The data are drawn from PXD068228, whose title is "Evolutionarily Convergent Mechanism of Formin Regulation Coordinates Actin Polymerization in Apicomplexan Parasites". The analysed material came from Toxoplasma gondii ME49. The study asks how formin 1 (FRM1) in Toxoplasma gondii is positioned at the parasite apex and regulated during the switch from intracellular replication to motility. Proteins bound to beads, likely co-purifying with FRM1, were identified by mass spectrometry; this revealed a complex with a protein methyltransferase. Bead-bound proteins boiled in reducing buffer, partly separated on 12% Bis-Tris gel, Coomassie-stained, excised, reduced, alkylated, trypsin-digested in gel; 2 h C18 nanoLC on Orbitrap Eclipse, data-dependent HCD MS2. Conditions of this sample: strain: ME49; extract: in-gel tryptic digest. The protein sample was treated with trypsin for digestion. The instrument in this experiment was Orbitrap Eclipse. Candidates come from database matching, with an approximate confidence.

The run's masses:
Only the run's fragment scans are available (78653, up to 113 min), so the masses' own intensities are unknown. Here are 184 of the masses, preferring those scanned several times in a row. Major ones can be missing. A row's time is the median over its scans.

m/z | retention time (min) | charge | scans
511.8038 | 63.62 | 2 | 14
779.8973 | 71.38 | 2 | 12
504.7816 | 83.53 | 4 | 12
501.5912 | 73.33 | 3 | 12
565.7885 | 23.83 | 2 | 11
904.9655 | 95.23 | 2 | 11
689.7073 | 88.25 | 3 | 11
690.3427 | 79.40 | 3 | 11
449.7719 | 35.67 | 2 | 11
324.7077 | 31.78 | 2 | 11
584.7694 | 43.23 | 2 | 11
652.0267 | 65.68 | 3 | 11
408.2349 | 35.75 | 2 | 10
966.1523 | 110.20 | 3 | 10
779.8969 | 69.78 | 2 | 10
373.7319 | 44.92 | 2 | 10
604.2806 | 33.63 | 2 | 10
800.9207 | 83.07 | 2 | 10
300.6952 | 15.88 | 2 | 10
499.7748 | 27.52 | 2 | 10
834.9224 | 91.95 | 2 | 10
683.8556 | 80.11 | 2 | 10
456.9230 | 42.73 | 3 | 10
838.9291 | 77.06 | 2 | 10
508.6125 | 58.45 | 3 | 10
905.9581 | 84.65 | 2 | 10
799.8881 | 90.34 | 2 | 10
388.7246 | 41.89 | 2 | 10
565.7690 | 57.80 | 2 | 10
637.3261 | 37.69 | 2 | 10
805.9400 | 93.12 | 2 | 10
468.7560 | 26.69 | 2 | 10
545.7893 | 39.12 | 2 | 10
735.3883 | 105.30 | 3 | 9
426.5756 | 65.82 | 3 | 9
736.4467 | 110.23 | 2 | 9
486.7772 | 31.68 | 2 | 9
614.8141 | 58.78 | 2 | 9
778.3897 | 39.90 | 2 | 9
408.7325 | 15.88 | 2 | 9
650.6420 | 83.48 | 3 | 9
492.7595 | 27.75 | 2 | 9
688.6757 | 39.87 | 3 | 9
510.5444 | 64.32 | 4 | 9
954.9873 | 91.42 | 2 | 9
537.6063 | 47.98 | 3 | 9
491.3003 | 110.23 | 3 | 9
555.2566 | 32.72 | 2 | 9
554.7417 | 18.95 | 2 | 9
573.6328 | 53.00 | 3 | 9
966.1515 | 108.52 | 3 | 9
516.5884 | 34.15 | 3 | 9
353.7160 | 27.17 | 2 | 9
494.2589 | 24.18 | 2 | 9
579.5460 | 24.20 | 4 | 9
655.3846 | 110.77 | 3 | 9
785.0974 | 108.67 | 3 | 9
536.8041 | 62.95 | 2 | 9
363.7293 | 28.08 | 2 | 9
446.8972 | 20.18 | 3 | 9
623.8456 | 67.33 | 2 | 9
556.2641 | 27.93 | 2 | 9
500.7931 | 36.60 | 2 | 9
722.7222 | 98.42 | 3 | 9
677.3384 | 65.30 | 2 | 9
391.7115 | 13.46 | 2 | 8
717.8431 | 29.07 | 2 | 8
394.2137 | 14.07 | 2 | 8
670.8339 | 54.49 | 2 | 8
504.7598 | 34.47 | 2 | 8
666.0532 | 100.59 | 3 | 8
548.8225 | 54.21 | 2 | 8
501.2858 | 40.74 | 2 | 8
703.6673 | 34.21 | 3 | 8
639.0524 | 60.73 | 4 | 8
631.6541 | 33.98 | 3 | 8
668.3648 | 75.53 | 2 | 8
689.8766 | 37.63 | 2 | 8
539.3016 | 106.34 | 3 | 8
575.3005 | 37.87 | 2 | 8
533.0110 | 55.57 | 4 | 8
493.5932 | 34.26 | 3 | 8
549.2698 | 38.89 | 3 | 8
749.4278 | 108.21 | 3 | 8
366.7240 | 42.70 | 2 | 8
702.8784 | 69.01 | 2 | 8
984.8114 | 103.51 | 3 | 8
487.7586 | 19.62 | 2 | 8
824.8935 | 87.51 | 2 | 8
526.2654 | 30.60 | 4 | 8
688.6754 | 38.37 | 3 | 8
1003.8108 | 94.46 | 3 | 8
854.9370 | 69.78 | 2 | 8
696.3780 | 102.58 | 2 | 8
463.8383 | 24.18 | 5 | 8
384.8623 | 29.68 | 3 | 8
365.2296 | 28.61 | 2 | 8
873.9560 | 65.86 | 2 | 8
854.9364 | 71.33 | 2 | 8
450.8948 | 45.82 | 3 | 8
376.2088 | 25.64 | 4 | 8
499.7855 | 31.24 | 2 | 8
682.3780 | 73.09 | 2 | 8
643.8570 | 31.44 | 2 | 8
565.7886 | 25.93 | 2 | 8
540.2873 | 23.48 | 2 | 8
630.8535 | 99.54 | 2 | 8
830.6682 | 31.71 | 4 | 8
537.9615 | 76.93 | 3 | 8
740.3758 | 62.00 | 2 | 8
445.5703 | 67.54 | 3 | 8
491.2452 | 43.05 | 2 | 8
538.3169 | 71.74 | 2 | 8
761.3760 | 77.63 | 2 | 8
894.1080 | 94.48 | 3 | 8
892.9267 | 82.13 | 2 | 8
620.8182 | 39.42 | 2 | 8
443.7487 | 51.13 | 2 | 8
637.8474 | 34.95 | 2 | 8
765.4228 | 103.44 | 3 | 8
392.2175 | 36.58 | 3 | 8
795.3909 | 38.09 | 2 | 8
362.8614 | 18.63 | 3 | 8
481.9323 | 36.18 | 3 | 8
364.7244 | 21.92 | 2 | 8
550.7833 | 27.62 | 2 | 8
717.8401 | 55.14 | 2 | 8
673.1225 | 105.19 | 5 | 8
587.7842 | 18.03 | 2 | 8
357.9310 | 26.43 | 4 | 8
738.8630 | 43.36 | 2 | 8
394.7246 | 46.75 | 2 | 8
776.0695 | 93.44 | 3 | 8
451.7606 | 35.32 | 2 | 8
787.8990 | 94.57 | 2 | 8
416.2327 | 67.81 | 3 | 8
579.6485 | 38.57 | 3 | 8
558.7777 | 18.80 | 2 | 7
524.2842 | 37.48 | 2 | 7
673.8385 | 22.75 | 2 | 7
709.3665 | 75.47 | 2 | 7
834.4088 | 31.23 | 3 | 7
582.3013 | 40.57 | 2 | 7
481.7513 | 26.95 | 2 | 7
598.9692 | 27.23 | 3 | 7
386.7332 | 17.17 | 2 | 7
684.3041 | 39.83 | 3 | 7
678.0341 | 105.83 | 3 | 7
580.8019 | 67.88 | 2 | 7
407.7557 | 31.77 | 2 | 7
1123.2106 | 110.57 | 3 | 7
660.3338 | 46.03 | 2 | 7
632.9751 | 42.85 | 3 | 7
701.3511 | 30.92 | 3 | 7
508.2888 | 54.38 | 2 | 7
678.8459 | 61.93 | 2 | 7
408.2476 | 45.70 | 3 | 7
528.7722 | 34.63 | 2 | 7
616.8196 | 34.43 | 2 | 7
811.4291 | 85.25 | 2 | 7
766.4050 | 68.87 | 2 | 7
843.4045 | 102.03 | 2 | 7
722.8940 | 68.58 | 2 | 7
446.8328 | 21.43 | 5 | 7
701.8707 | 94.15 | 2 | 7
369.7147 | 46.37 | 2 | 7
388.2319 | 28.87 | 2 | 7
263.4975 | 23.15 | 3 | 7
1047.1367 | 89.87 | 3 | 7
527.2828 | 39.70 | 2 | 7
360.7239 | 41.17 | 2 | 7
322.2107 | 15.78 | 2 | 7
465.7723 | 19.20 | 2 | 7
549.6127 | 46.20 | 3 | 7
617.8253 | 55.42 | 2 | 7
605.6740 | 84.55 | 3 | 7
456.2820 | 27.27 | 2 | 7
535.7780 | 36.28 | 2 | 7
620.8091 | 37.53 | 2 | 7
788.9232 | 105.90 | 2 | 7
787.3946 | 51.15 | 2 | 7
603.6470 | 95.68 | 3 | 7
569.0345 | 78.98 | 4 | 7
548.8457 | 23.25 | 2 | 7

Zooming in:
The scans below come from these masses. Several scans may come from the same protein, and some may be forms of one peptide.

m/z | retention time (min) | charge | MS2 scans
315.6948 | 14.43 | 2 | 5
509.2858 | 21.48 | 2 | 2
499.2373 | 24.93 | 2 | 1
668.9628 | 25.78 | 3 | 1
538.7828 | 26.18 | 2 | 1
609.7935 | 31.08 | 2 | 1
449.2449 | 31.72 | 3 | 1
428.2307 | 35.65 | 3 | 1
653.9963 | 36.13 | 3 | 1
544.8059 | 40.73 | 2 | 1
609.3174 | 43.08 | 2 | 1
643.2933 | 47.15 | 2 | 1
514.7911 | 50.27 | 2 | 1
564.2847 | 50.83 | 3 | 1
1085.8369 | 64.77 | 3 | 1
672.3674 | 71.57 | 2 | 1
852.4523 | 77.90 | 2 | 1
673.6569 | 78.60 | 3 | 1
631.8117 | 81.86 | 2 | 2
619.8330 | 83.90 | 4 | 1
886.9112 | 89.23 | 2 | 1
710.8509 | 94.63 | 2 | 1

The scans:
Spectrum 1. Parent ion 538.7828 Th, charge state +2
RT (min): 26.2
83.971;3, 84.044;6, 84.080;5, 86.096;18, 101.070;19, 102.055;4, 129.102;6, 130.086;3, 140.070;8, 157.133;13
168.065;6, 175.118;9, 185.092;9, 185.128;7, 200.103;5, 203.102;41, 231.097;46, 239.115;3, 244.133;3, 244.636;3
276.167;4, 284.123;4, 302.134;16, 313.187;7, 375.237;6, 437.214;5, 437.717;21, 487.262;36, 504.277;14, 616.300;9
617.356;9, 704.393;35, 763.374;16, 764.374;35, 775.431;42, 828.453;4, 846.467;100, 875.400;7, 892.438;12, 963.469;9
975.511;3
Peak labels: {"175.118": "y(1) +R", "276.167": "y(2) +T", "375.237": "y(3) +V", "504.277": "y(4) +E", "617.356": "y(5) +L", "704.393": "y(6) +S", "775.431": "y(7) +A", "846.467": "y(8) +A", "975.511": "y(9) +E", "231.097": "b(2) +TE", "302.134": "b(3) +A", "828.453": "y(8)-H2O", "284.123": "b(3)-H2O", "203.102": "a(2)", "84.044": "immonium E-H2O", "86.096": "immonium L/I", "102.055": "immonium E"}
Peptide call: TEAASLEVTR 0.99

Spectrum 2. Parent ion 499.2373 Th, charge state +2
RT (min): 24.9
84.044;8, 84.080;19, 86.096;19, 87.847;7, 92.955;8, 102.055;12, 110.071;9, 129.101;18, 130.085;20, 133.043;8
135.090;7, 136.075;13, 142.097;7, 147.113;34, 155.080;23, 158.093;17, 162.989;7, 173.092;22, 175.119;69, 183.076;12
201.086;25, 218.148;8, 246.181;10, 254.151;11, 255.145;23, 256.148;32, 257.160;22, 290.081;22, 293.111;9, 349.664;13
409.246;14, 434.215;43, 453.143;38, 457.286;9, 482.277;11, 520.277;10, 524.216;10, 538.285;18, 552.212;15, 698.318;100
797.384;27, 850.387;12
Peak labels: {"147.113": "y(1) +K", "246.181": "y(2) +V", "409.246": "y(3) +Y", "538.285": "y(4) +E", "698.318": "y(5) +C[Carbamidomethyl]", "349.664": "y(5)++", "797.384": "y(6) +V", "201.086": "b(2) +EA", "129.101": "y(1)-H2O", "130.085": "y(1)-NH3", "520.277": "y(4)-H2O", "183.076": "b(2)-H2O", "102.055": "a(1)", "173.092": "a(2)", "290.081": "int. C[Carbamidomethyl]E", "293.111": "int. EY", "453.143": "int. C[Carbamidomethyl]EY", "552.212": "int. VC[Carbamidomethyl]EY", "84.044": "immonium E-H2O", "84.080": "immonium K-NH3", "133.043": "immonium C(cam)", "136.075": "immonium Y"}
Peptide call: EAVC[Carbamidomethyl]EYVK 0.99

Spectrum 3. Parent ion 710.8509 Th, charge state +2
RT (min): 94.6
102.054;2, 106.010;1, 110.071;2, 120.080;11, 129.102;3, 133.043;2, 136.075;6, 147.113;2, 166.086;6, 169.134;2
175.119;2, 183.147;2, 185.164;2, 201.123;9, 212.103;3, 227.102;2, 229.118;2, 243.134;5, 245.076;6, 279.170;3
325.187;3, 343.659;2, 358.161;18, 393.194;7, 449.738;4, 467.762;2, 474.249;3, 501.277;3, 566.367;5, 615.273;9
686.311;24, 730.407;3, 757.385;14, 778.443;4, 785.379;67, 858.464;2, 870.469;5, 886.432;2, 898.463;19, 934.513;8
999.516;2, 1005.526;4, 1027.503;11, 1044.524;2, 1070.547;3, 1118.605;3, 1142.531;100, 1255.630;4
Peak labels: {"166.086": "y(1) +F", "279.170": "y(2) +I", "615.273": "b(5)", "686.311": "b(6) +A", "343.659": "b(6)++", "785.379": "b(7) +V", "393.194": "b(7)++", "898.463": "b(8) +L", "449.738": "b(8)++", "1027.503": "b(9) +E", "1142.531": "b(10) +D", "757.385": "a(7)", "870.469": "a(8)", "999.516": "a(9)", "201.123": "int. DI-CO", "229.118": "int. DI", "243.134": "int. LE", "245.076": "int. ED", "358.161": "int. LED", "102.054": "immonium E", "120.080": "immonium F"}
Peptide call: REEAEAVLEDIF 0.99

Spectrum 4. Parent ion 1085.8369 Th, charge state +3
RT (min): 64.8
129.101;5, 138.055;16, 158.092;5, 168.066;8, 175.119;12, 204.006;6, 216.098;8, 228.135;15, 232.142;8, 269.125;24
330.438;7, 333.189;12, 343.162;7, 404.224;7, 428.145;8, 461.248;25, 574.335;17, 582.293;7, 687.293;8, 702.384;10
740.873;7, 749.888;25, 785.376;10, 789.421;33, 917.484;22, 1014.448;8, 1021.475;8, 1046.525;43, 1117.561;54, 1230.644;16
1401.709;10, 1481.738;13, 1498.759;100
Peak labels: {"175.119": "y(1) +R", "232.142": "y(2) +G", "333.189": "y(3) +T", "404.224": "y(4) +A", "461.248": "y(5) +G", "574.335": "y(6) +L", "702.384": "y(7) +Q", "789.421": "y(8) +S", "917.484": "y(9) +Q", "1046.525": "y(10) +E", "1117.561": "y(11) +A", "1230.644": "y(12) +L", "1401.709": "y(14) +GN", "1498.759": "y(15) +P", "749.888": "y(15)++", "228.135": "b(2) +VQ", "343.162": "b(3) +D", "158.092": "y(1)-NH3", "1481.738": "y(15)-NH3", "740.873": "y(15)-H2O++", "216.098": "int. SQ", "269.125": "int. PGN", "582.293": "int. PGNLAE"}
Peptide call: VQDDSQPTAETGEVDNAPGNLAEQSQLGATGR 0.99

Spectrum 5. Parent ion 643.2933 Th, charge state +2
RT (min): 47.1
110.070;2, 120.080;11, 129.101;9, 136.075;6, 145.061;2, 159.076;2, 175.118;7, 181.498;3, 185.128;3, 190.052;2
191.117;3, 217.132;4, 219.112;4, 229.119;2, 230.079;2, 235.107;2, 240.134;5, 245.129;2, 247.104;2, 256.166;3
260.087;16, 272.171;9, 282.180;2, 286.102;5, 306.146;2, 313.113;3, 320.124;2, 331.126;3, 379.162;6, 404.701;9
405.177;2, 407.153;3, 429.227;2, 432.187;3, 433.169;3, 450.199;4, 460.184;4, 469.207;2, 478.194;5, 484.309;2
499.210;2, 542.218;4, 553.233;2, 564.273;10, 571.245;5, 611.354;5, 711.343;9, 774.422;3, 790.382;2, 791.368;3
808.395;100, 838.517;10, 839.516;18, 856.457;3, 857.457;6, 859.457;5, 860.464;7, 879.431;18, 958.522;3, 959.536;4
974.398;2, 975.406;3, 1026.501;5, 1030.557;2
Peak labels: {"175.118": "y(1) +R", "564.273": "y(6)", "711.343": "y(7) +F", "808.395": "y(8) +P", "404.701": "y(8)++", "879.431": "y(9) +A", "1026.501": "y(10) +F", "145.061": "b(2) +SG", "260.087": "b(3) +D", "407.153": "b(4) +F", "478.194": "b(5) +A", "790.382": "y(8)-H2O", "791.368": "y(8)-NH3", "460.184": "b(5)-H2O", "379.162": "a(4)", "450.199": "a(5)", "191.117": "int. FA-CO", "217.132": "int. PF-CO", "219.112": "int. FA", "245.129": "int. PF", "320.124": "int. GDF", "120.080": "immonium F"}
Peptide call: SGDFAPFGGSTSR 0.99

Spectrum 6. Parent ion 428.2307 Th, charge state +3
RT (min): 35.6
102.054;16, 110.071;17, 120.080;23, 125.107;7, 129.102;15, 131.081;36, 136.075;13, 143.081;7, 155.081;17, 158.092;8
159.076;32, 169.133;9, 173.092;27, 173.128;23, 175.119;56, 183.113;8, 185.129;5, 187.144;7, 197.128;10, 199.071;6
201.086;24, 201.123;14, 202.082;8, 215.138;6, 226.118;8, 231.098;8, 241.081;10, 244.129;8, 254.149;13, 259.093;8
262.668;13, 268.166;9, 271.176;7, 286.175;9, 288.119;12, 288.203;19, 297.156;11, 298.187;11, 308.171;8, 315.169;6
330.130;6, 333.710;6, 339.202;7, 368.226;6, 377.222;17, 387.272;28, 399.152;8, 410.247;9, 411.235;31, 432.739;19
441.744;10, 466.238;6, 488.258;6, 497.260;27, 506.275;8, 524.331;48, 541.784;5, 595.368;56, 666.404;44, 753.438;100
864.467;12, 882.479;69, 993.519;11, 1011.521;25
Peak labels: {"175.119": "y(1) +R", "288.203": "y(2) +L", "387.272": "y(3) +V", "524.331": "y(4) +H", "262.668": "y(4)++", "595.368": "y(5) +A", "298.187": "y(5)++", "666.404": "y(6) +A", "333.710": "y(6)++", "753.438": "y(7) +S", "377.222": "y(7)++", "882.479": "y(8) +E", "441.744": "y(8)++", "1011.521": "y(9) +E", "541.784": "y(10)++ +A", "201.123": "b(2) +LS", "158.092": "y(1)-NH3", "271.176": "y(2)-NH3", "864.467": "y(8)-H2O", "432.739": "y(8)-H2O++", "993.519": "y(9)-H2O", "497.260": "y(9)-H2O++", "183.113": "b(2)-H2O", "254.149": "b(3)-H2O", "173.128": "a(2)", "131.081": "int. SA-CO", "143.081": "int. AA", "159.076": "int. SA", "173.092": "int. AE-CO", "201.086": "int. AE", "231.098": "int. EE-CO", "241.081": "int. EE-H2O", "259.093": "int. EE", "288.119": "int. SAE", "308.171": "int. AHV", "330.130": "int. AEE", "102.054": "immonium E", "110.071": "immonium H"}
Peptide call: LSAEESAAHVLR 0.99

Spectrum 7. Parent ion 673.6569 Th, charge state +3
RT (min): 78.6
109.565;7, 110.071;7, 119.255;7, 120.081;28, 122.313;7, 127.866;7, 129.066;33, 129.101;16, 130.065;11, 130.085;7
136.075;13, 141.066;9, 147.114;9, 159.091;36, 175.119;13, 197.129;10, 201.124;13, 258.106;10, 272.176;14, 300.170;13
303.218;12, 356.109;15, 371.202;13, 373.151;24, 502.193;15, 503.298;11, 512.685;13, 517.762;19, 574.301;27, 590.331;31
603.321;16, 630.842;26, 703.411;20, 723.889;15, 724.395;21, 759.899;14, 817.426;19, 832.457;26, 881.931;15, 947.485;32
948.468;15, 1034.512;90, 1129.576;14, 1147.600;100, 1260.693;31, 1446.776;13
Peak labels: {"175.119": "y(1) +R", "303.218": "y(2) +K", "503.298": "y(4) +AE", "590.331": "y(5) +S", "703.411": "y(6) +L", "832.457": "y(7) +E", "947.485": "y(8) +D", "1034.512": "y(9) +S", "517.762": "y(9)++", "1147.600": "y(10) +L", "574.301": "y(10)++", "1260.693": "y(11) +I", "630.842": "y(11)++", "1446.776": "y(12) +W", "723.889": "y(12)++", "129.066": "b(2) +GA", "258.106": "b(3) +E", "1129.576": "y(10)-H2O", "201.124": "int. LS", "373.151": "int. DAW", "502.193": "int. EDAW", "159.091": "immonium W", "724.395": "y(12)++ 13C"}
Peptide call: GAEEDAWILSDELSAEKR 0.90

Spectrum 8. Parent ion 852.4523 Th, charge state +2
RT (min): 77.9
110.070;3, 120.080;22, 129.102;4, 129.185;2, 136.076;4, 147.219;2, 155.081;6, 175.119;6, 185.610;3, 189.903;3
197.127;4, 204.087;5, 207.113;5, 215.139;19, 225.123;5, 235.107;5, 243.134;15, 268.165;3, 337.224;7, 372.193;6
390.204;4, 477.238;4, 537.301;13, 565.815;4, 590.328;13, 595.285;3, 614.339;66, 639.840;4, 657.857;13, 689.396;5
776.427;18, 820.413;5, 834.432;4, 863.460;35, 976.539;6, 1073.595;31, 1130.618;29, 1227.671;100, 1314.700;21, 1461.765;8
Peak labels: {"175.119": "y(1) +R", "590.328": "y(5)", "689.396": "y(6) +V", "776.427": "y(7) +S", "863.460": "y(8) +S", "976.539": "y(9) +L", "1073.595": "y(10) +P", "537.301": "y(10)++", "1130.618": "y(11) +G", "565.815": "y(11)++", "1227.671": "y(12) +P", "614.339": "y(12)++", "1314.700": "y(13) +S", "657.857": "y(13)++", "1461.765": "y(14) +F", "243.134": "b(2) +EI", "390.204": "b(3) +F", "477.238": "b(4) +S", "225.123": "b(2)-H2O", "372.193": "b(3)-H2O", "215.139": "a(2)", "155.081": "int. PG", "207.113": "int. FS-CO", "235.107": "int. FS", "268.165": "int. GPL", "120.080": "immonium F"}
Peptide call: EIFSPGPLSSVSTQVR 0.99

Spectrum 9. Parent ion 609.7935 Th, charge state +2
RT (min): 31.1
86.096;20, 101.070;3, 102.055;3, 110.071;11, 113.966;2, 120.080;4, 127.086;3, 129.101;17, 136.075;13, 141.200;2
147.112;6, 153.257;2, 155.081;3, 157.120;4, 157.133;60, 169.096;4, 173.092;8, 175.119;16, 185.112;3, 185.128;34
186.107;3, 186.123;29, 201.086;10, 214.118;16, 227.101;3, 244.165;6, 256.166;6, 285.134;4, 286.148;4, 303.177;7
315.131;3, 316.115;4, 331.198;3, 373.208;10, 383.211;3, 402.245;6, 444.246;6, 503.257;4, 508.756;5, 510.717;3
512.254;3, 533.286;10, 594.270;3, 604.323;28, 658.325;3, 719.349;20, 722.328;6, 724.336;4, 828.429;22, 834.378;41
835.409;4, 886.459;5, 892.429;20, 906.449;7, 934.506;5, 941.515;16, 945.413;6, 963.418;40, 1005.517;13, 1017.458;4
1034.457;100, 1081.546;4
Peak labels: {"175.119": "y(1) +R", "303.177": "y(2) +Q", "402.245": "y(3) +V", "533.286": "y(4) +M", "604.323": "y(5) +A", "719.349": "y(6) +D", "834.378": "y(7) +D", "963.418": "y(8) +E", "1034.457": "y(9) +A", "185.128": "b(2) +AI", "256.166": "b(3) +A", "286.148": "y(2)-NH3", "945.413": "y(8)-H2O", "157.133": "a(2)", "173.092": "int. AE-CO", "201.086": "int. AE", "316.115": "int. AED", "86.096": "immonium L/I", "101.070": "immonium Q", "102.055": "immonium E"}
Peptide call: AIAEDDAMVQR 0.99

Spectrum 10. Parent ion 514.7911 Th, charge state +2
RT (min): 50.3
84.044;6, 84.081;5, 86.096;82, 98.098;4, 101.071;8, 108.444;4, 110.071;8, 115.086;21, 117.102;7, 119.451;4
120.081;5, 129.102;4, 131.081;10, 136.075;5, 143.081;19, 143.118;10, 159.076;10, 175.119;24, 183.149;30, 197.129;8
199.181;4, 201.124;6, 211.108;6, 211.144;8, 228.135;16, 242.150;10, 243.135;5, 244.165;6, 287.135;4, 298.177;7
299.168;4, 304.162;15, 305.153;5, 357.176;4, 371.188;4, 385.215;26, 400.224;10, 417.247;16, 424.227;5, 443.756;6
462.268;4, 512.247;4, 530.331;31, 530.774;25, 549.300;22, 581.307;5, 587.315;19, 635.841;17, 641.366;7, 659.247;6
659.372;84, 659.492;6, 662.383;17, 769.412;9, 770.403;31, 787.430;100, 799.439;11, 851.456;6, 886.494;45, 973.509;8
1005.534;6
Peak labels: {"175.119": "y(1) +R", "304.162": "y(2) +E", "417.247": "y(3) +L", "530.331": "y(4) +L", "659.372": "y(5) +E", "787.430": "y(6) +Q", "886.494": "y(7) +V", "443.756": "y(7)++", "143.081": "b(2) +AA", "242.150": "b(3) +V", "287.135": "y(2)-NH3", "641.366": "y(5)-H2O", "770.403": "y(6)-NH3", "385.215": "y(6)-H2O++", "115.086": "a(2)", "228.135": "int. VQ", "243.135": "int. EL", "357.176": "int. VQE", "84.044": "immonium E-H2O", "86.096": "immonium L/I", "101.071": "immonium Q"}
Peptide call: AAVQELLER 0.99

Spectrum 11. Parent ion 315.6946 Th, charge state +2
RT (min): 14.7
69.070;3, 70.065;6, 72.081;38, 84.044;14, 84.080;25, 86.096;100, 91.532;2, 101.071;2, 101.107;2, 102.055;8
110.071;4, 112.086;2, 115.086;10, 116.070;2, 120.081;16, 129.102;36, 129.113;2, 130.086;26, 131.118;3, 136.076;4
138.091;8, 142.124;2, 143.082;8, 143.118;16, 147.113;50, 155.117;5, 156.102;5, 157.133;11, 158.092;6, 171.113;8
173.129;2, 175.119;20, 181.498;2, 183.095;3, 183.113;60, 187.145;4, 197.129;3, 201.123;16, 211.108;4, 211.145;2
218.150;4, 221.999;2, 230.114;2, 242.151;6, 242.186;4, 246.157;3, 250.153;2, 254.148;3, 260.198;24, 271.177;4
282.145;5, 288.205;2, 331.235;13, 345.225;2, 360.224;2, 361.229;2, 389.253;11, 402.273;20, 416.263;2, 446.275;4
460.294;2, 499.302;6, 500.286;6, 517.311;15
Peak labels: no assignments
Peptide call: not identified

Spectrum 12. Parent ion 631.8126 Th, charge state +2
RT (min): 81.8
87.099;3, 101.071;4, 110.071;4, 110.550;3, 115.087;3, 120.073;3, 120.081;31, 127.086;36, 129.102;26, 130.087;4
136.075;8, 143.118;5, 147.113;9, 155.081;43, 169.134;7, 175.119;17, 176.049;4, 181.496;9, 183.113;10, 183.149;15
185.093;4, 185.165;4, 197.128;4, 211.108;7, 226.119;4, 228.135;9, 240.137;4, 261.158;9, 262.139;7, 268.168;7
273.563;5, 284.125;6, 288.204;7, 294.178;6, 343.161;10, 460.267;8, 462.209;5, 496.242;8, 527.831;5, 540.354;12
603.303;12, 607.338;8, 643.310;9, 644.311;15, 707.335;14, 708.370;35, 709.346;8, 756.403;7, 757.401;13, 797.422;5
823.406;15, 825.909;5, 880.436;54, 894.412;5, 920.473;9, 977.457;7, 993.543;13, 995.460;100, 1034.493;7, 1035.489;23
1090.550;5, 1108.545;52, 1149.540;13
Peak labels: {"175.119": "y(1) +R", "460.267": "y(3) +WV", "607.338": "y(4) +F", "823.406": "y(6) +DT", "880.436": "y(7) +G", "995.460": "y(8) +D", "1108.545": "y(9) +L", "603.303": "y(10)++ +P", "155.081": "b(2) +GP", "268.168": "b(3) +L", "977.457": "y(8)-H2O", "1090.550": "y(9)-H2O", "127.086": "a(2)", "120.081": "immonium F"}
Peptide call: GPLDGDTFWVR 0.99

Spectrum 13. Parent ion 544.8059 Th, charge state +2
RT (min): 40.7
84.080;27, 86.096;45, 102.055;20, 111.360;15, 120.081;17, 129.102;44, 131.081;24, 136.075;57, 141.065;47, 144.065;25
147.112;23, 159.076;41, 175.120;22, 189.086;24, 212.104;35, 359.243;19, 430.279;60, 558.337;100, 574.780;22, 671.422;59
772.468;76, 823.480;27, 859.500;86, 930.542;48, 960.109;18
Peak labels: {"175.120": "y(1) +R", "359.243": "y(3) +AL", "430.279": "y(4) +A", "558.337": "y(5) +Q", "671.422": "y(6) +L", "772.468": "y(7) +T", "859.500": "y(8) +S", "930.542": "y(9) +A", "159.076": "b(2) +GT", "141.065": "b(2)-H2O", "212.104": "b(3)-H2O", "131.081": "a(2)", "189.086": "int. ST", "86.096": "immonium L/I"}
Peptide call: GTASTLQAALR 0.99

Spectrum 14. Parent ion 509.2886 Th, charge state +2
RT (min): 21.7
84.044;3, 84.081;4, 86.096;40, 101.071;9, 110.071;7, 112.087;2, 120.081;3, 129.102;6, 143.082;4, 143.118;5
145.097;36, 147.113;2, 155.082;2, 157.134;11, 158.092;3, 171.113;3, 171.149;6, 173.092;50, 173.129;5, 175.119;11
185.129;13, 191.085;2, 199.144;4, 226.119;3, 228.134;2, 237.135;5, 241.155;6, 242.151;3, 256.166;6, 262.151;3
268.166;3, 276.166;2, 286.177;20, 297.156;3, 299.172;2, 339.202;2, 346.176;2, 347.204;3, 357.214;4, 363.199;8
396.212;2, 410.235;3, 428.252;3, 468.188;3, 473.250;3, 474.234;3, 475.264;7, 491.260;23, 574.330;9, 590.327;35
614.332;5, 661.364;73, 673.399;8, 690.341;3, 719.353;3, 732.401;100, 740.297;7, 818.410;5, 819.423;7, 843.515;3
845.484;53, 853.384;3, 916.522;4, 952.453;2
Peak labels: {"175.119": "y(1) +R", "276.166": "y(2) +T", "363.199": "y(3) +S", "491.260": "y(4) +Q", "590.327": "y(5) +V", "661.364": "y(6) +A", "732.401": "y(7) +A", "845.484": "y(8) +L", "916.522": "y(9) +A", "173.092": "b(2) +TA", "286.177": "b(3) +L", "357.214": "b(4) +A", "428.252": "b(5) +A", "158.092": "y(1)-NH3", "346.176": "y(3)-NH3", "473.250": "y(4)-H2O", "474.234": "y(4)-NH3", "155.082": "b(2)-H2O", "268.166": "b(3)-H2O", "339.202": "b(4)-H2O", "145.097": "a(2)", "143.082": "int. AA", "143.118": "int. AV-CO", "157.134": "int. AL-CO", "171.113": "int. AV", "185.129": "int. AL", "228.134": "int. VQ", "242.151": "int. AAV", "256.166": "int. ALA", "299.172": "int. AVQ", "84.044": "immonium Q-NH3", "86.096": "immonium L/I", "101.071": "immonium Q", "112.087": "immonium R-NH3"}
Peptide call: TALAAVQSTR 0.99

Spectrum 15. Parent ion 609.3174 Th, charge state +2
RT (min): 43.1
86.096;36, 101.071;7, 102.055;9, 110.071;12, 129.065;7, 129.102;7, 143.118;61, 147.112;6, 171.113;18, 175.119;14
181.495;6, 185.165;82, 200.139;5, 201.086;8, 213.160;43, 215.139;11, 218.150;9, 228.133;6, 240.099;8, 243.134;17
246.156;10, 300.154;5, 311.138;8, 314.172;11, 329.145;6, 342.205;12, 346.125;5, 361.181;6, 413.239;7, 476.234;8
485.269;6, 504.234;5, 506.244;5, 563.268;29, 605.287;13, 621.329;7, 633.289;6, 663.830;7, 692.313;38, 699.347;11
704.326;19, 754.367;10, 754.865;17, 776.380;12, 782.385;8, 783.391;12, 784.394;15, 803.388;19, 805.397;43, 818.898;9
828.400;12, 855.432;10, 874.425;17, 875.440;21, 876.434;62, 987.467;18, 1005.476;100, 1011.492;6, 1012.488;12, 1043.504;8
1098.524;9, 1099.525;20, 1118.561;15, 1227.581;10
Peak labels: {"147.112": "y(1) +K", "218.150": "y(2) +A", "476.234": "y(4) +EE", "563.268": "y(5) +S", "692.313": "y(6) +E", "805.397": "y(7) +L", "876.434": "y(8) +A", "1005.476": "y(9) +E", "1118.561": "y(10) +L", "213.160": "b(2) +VL", "342.205": "b(3) +E", "413.239": "b(4) +A", "129.102": "y(1)-H2O", "200.139": "y(2)-H2O", "987.467": "y(9)-H2O", "185.165": "a(2)", "201.086": "int. EA", "215.139": "int. LE-CO", "243.134": "int. LE", "314.172": "int. LEA", "346.125": "int. ESE", "86.096": "immonium L/I", "102.055": "immonium E"}
Peptide call: VLEALESEEAK 0.99

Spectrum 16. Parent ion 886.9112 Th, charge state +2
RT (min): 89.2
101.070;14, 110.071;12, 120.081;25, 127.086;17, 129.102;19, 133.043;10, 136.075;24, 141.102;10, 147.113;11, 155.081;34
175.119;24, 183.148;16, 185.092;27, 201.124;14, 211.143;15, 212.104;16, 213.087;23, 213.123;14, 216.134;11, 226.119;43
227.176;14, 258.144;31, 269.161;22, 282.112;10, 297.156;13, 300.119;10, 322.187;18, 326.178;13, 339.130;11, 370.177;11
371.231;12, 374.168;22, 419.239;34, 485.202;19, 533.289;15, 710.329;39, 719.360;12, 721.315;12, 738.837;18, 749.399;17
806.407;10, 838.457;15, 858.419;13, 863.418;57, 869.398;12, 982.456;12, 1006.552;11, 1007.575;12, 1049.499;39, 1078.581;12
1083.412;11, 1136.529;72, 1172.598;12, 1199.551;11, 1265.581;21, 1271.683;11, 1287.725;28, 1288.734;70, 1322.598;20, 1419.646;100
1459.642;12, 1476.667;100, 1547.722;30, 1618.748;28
Peak labels: {"175.119": "y(1) +R", "322.187": "y(2) +F", "419.239": "y(3) +P", "533.289": "y(4) +N", "719.360": "y(5) +W", "806.407": "y(6) +S", "863.418": "y(7) +G", "1049.499": "y(8) +W", "1136.529": "y(9) +S", "1265.581": "y(10) +E", "1322.598": "y(11) +G", "1419.646": "y(12) +P", "710.329": "y(12)++", "1476.667": "y(13) +G", "738.837": "y(13)++", "1547.722": "y(14) +A", "1618.748": "y(15) +A", "155.081": "b(2) +GP", "226.119": "b(3) +A", "297.156": "b(4) +A", "1459.642": "y(13)-NH3", "127.086": "a(2)", "269.161": "a(4)", "212.104": "int. NP", "120.081": "immonium F"}
Peptide call: GPAAGPGESWGSWNPFR 0.99
Likely interfering peptide: DPSGQPLATFNAIELAK (2+), giving y(1) 147.113, b(2) 213.087, b(3) 300.119, b(5) 485.202, y(9) 1006.552, y(12) 1287.725

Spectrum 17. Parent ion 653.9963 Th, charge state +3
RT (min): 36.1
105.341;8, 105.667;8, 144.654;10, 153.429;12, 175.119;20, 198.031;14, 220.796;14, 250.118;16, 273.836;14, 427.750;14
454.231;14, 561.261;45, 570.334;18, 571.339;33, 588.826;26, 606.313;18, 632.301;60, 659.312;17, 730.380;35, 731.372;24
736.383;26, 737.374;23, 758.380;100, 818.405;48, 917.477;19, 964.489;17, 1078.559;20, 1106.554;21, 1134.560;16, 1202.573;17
Peak labels: {"175.119": "y(1) +R", "561.261": "y(5)", "632.301": "y(6) +A", "731.372": "y(7) +V", "818.405": "y(8) +S", "917.477": "y(9) +V", "659.312": "b(7)", "758.380": "b(8) +V", "606.313": "b(13)-H2O++", "730.380": "a(8)"}
Peptide call: RGPSSSSVPTSVSVAGEEAR 0.90

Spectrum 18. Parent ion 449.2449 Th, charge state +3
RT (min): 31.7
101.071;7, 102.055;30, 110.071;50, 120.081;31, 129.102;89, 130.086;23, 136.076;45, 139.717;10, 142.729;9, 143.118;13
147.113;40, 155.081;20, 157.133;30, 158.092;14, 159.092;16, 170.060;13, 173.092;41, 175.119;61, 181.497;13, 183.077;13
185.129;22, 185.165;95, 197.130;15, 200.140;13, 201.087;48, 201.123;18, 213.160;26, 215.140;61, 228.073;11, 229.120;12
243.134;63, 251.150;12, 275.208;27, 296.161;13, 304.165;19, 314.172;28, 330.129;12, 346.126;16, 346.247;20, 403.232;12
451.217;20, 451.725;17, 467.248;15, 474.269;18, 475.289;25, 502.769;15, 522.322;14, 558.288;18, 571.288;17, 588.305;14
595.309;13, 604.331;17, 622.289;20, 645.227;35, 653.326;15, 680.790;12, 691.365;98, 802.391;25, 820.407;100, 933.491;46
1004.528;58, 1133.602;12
Compared with scan 15, the neutral mass is about 128.09 Da heavier. The peaks in common include scan 15's b(2) and y(1). Shifted by that mass: that scan's y(2) to 346.247 (y(3) here), y(4) to 604.331 (y(5) here), y(5) to 691.365 (y(6) here), y(6) to 820.407 (y(7) here), y(7) to 933.491 (y(8) here).
Peak labels: {"147.113": "y(1) +K", "275.208": "y(2) +K", "346.247": "y(3) +A", "475.289": "y(4) +E", "604.331": "y(5) +E", "691.365": "y(6) +S", "820.407": "y(7) +E", "933.491": "y(8) +L", "467.248": "y(8)++", "1004.528": "y(9) +A", "502.769": "y(9)++", "213.160": "b(2) +VL", "129.102": "y(1)-H2O", "130.086": "y(1)-NH3", "802.391": "y(7)-H2O", "558.288": "y(10)-H2O++", "185.165": "a(2)", "296.161": "int. LEA-H2O", "314.172": "int. LEA", "330.129": "int. EEA", "346.126": "int. ESE", "102.055": "immonium E"}
Peptide call: VLEALESEEAKK 0.99

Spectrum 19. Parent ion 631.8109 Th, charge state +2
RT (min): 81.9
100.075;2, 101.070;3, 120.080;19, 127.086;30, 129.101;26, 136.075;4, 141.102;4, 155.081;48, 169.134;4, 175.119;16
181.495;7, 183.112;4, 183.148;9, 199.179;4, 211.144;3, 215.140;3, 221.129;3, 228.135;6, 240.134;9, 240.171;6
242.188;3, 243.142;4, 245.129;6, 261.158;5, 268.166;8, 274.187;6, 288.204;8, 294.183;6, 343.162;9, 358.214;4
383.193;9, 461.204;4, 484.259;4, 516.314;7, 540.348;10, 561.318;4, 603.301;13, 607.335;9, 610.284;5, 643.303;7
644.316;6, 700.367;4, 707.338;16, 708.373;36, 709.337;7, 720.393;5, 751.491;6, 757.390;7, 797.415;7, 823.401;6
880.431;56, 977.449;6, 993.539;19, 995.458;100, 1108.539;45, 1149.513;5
The same precursor as scan 12 and at about the same time. The peaks in common include scan 12's b(3), y(1), y(4), y(6), y(7), y(8), y(9) and y(10)++.
Peak labels: {"175.119": "y(1) +R", "274.187": "y(2) +V", "607.335": "y(4) +FW", "823.401": "y(6) +DT", "880.431": "y(7) +G", "995.458": "y(8) +D", "1108.539": "y(9) +L", "603.301": "y(10)++ +P", "155.081": "b(2) +GP", "268.166": "b(3) +L", "383.193": "b(4) +D", "977.449": "y(8)-H2O", "127.086": "a(2)", "240.171": "a(3)", "183.148": "int. PL-CO", "211.144": "int. PL", "120.080": "immonium F"}
Peptide call: GPLDGDTFWVR 0.99

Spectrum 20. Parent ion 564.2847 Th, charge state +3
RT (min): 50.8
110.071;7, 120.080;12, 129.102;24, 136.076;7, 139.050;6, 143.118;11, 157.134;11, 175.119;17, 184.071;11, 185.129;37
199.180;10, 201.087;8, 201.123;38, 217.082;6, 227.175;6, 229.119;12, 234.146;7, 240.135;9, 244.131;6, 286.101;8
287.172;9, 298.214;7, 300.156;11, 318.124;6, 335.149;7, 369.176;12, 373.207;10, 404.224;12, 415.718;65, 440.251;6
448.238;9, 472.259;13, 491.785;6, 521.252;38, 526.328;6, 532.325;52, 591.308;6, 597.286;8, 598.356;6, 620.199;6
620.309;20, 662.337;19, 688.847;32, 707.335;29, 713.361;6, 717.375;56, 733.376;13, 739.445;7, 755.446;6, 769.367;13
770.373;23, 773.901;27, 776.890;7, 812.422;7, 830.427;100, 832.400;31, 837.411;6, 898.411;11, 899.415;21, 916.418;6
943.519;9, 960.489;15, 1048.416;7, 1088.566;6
Peak labels: {"175.119": "y(1) +R", "335.149": "y(2) +C[Carbamidomethyl]", "521.252": "y(4) +SV", "620.309": "y(5) +V", "717.375": "y(6) +P", "832.400": "y(7) +D", "960.489": "y(8) +K", "688.847": "y(12)++", "773.901": "y(14)++ +GL", "318.124": "y(2)-NH3", "184.071": "b(3)-H2O", "440.251": "int. KDPV"}
Peptide call: GSGLSESLKDPVSVC[Carbamidomethyl]R 0.99
Likely interfering peptide: LALPAAEVESK (2+), giving b(2) 185.129, y(2) 234.146, b(3) 298.214, y(6) 662.337, y(7) 733.376, y(8) 830.427

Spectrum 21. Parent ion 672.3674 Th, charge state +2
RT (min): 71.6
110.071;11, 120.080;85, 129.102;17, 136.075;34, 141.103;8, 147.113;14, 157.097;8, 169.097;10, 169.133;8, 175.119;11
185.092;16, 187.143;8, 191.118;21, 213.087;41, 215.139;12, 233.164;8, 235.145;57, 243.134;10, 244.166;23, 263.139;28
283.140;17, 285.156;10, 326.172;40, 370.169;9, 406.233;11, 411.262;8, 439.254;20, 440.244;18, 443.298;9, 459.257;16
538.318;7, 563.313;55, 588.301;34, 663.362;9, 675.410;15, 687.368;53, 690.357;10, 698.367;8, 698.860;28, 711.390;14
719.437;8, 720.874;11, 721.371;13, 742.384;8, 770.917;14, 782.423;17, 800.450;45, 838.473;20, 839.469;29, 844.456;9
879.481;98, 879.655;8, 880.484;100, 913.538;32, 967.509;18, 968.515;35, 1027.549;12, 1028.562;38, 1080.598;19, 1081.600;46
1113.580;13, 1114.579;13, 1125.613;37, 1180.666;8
Peak labels: {"147.113": "y(1) +K", "244.166": "y(2) +P", "459.257": "y(5) +GSA", "588.301": "y(6) +E", "687.368": "y(7) +V", "800.450": "y(8) +L", "913.538": "y(9) +L", "1028.562": "y(10) +D", "1125.613": "y(11) +P", "563.313": "y(11)++", "129.102": "y(1)-H2O", "191.118": "a(2)", "663.362": "precursor-H2O++", "326.172": "int. PDL", "439.254": "int. PDLL", "120.080": "immonium F"}
Peptide call: FAPDLLVEGSAPK 0.99
Likely interfering peptide: YVIEYGVLTGTK (2+), giving b(2) 263.139, y(4) 406.233, y(8) 838.473, y(9) 967.509, y(10) 1080.598

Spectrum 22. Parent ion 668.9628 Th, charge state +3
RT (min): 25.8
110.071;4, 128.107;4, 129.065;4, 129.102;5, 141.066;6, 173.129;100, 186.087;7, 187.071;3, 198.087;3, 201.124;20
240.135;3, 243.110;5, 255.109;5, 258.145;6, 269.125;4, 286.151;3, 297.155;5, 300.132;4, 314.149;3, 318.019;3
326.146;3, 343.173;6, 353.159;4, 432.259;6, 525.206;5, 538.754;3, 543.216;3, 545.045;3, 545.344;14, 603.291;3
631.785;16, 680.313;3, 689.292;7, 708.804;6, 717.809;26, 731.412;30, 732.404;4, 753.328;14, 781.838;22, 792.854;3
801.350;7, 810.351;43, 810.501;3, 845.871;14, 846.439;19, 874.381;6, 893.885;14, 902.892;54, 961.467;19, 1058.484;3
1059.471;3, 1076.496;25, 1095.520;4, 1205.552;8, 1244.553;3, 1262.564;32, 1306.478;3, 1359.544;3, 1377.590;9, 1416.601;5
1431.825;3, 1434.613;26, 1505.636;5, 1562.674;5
Peak labels: {"432.259": "y(3) +REK", "545.344": "y(4) +L", "731.412": "y(6) +GE", "846.439": "y(7) +D", "961.467": "y(8) +D", "1076.496": "y(9) +D", "538.754": "y(9)++", "1262.564": "y(11) +GE", "631.785": "y(11)++", "1377.590": "y(12) +D", "689.292": "y(12)++", "1434.613": "y(13) +G", "717.809": "y(13)++", "1505.636": "y(14) +A", "753.328": "y(14)++", "1562.674": "y(15) +G", "781.838": "y(15)++", "810.351": "y(16)++ +G", "845.871": "y(17)++ +A", "874.381": "y(18)++ +G", "902.892": "y(19)++ +G", "201.124": "b(2) +SL", "258.145": "b(3) +G", "129.102": "y(1)-H2O", "1058.484": "y(9)-H2O", "1059.471": "y(9)-NH3", "1244.553": "y(11)-H2O", "1416.601": "y(13)-H2O", "708.804": "y(13)-H2O++", "801.350": "y(16)-H2O++", "893.885": "y(19)-H2O++", "240.135": "b(3)-H2O", "297.155": "b(4)-H2O", "173.129": "a(2)", "186.087": "int. GGA", "187.071": "int. GE", "243.110": "int. GGAG", "286.151": "int. RE"}
Peptide call: SLGGAGGAGDGEDDDGELREK 0.99

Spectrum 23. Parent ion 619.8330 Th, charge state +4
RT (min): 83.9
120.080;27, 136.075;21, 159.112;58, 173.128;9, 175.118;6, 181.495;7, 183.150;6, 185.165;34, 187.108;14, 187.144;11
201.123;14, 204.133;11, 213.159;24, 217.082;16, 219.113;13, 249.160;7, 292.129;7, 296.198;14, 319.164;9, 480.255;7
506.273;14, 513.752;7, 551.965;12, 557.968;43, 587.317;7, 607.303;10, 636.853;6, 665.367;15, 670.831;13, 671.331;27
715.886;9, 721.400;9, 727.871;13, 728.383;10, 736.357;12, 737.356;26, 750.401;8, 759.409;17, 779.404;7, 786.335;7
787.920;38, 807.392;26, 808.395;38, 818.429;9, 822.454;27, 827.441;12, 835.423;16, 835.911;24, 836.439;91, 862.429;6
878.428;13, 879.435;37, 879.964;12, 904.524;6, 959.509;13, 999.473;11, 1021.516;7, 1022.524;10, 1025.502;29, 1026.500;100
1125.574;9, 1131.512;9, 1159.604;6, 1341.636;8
Peak labels: {"175.118": "y(1) +R", "506.273": "y(4) +PFS", "721.400": "y(6) +SK", "822.454": "y(7) +T", "480.255": "y(8)++ +H", "1159.604": "y(10) +SL", "636.853": "y(11)++ +L", "665.367": "y(12)++ +G", "715.886": "y(13)++ +T", "759.409": "y(14)++ +S", "787.920": "y(15)++ +G", "836.439": "y(16)++ +P", "557.968": "y(16)+++", "879.964": "y(17)++ +S", "1025.502": "y(20)++ +SGF", "201.123": "b(2) +LS", "959.509": "b(10)", "750.401": "y(14)-H2O++", "779.404": "y(15)-NH3++", "827.441": "y(16)-H2O++", "296.198": "b(3)-H2O", "173.128": "a(2)", "292.129": "int. SGF", "120.080": "immonium F"}
Peptide call: LSLLSGFSPGSTGLSLHTSKPFSR 0.99

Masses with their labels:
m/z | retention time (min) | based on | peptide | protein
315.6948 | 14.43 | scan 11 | not assigned | -
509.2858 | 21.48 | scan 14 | TALAAVQSTR | WD domain, G-beta repeat-containing protein (S8G9M5)
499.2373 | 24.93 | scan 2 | EAVC[Carbamidomethyl]EYVK | WD domain, G-beta repeat-containing protein (S8G9M5)
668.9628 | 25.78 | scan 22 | SLGGAGGAGDGEDDDGELREK | WD domain, G-beta repeat-containing protein (S8G9M5)
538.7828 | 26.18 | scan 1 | TEAASLEVTR | WD domain, G-beta repeat-containing protein (S8G9M5)
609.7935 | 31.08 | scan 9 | AIAEDDAMVQR | WD domain, G-beta repeat-containing protein (S8G9M5)
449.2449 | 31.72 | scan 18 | VLEALESEEAKK | WD domain, G-beta repeat-containing protein (S8G9M5)
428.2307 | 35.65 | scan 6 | LSAEESAAHVLR | WD domain, G-beta repeat-containing protein (S8G9M5)
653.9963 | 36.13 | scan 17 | RGPSSSSVPTSVSVAGEEAR | WD domain, G-beta repeat-containing protein (S8G9M5)
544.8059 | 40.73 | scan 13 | GTASTLQAALR | WD domain, G-beta repeat-containing protein (S8G9M5)
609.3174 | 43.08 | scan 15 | VLEALESEEAK | WD domain, G-beta repeat-containing protein (S8G9M5)
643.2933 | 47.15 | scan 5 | SGDFAPFGGSTSR | WD domain, G-beta repeat-containing protein (S8G9M5)
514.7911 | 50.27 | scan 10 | AAVQELLER | WD domain, G-beta repeat-containing protein (S8G9M5)
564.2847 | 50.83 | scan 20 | GSGLSESLKDPVSVC[Carbamidomethyl]R | WD domain, G-beta repeat-containing protein (S8G9M5)
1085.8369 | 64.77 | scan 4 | VQDDSQPTAETGEVDNAPGNLAEQSQLGATGR | WD domain, G-beta repeat-containing protein (S8G9M5)
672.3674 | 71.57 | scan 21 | FAPDLLVEGSAPK | WD domain, G-beta repeat-containing protein (S8G9M5)
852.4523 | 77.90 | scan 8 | EIFSPGPLSSVSTQVR | WD domain, G-beta repeat-containing protein (S8G9M5)
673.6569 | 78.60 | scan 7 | GAEEDAWILSDELSAEKR | WD domain, G-beta repeat-containing protein (S8G9M5)
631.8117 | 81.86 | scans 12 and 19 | GPLDGDTFWVR | WD domain, G-beta repeat-containing protein (S8G9M5)
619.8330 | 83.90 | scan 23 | LSLLSGFSPGSTGLSLHTSKPFSR | WD domain, G-beta repeat-containing protein (S8G9M5)
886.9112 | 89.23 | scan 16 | GPAAGPGESWGSWNPFR | WD domain, G-beta repeat-containing protein (S8G9M5)
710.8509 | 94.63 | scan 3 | REEAEAVLEDIF | WD domain, G-beta repeat-containing protein (S8G9M5)

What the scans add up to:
- Scans 1, 2, 3, 4, 5, 6, 7, 8, 9, 10, 12, 13, 14, 15, 16, 17, 18, 19, 20, 21, 22 and 23: 21 peptides of WD domain, G-beta repeat-containing protein (TGME49_248290, S8G9M5). These scans cover residues 419-450, 481-493, 991-1001, 1533-1553, 1589-1608, 1622-1638, 1689-1698, 2152-2164, 2208-2223, 2326-2341, 2409-2432, 2569-2579, 2604-2611, 2669-2679, 2908-2916, 3115-3132, 3151-3174, 3259-3268 and 3334-3345 of its 3345 residues.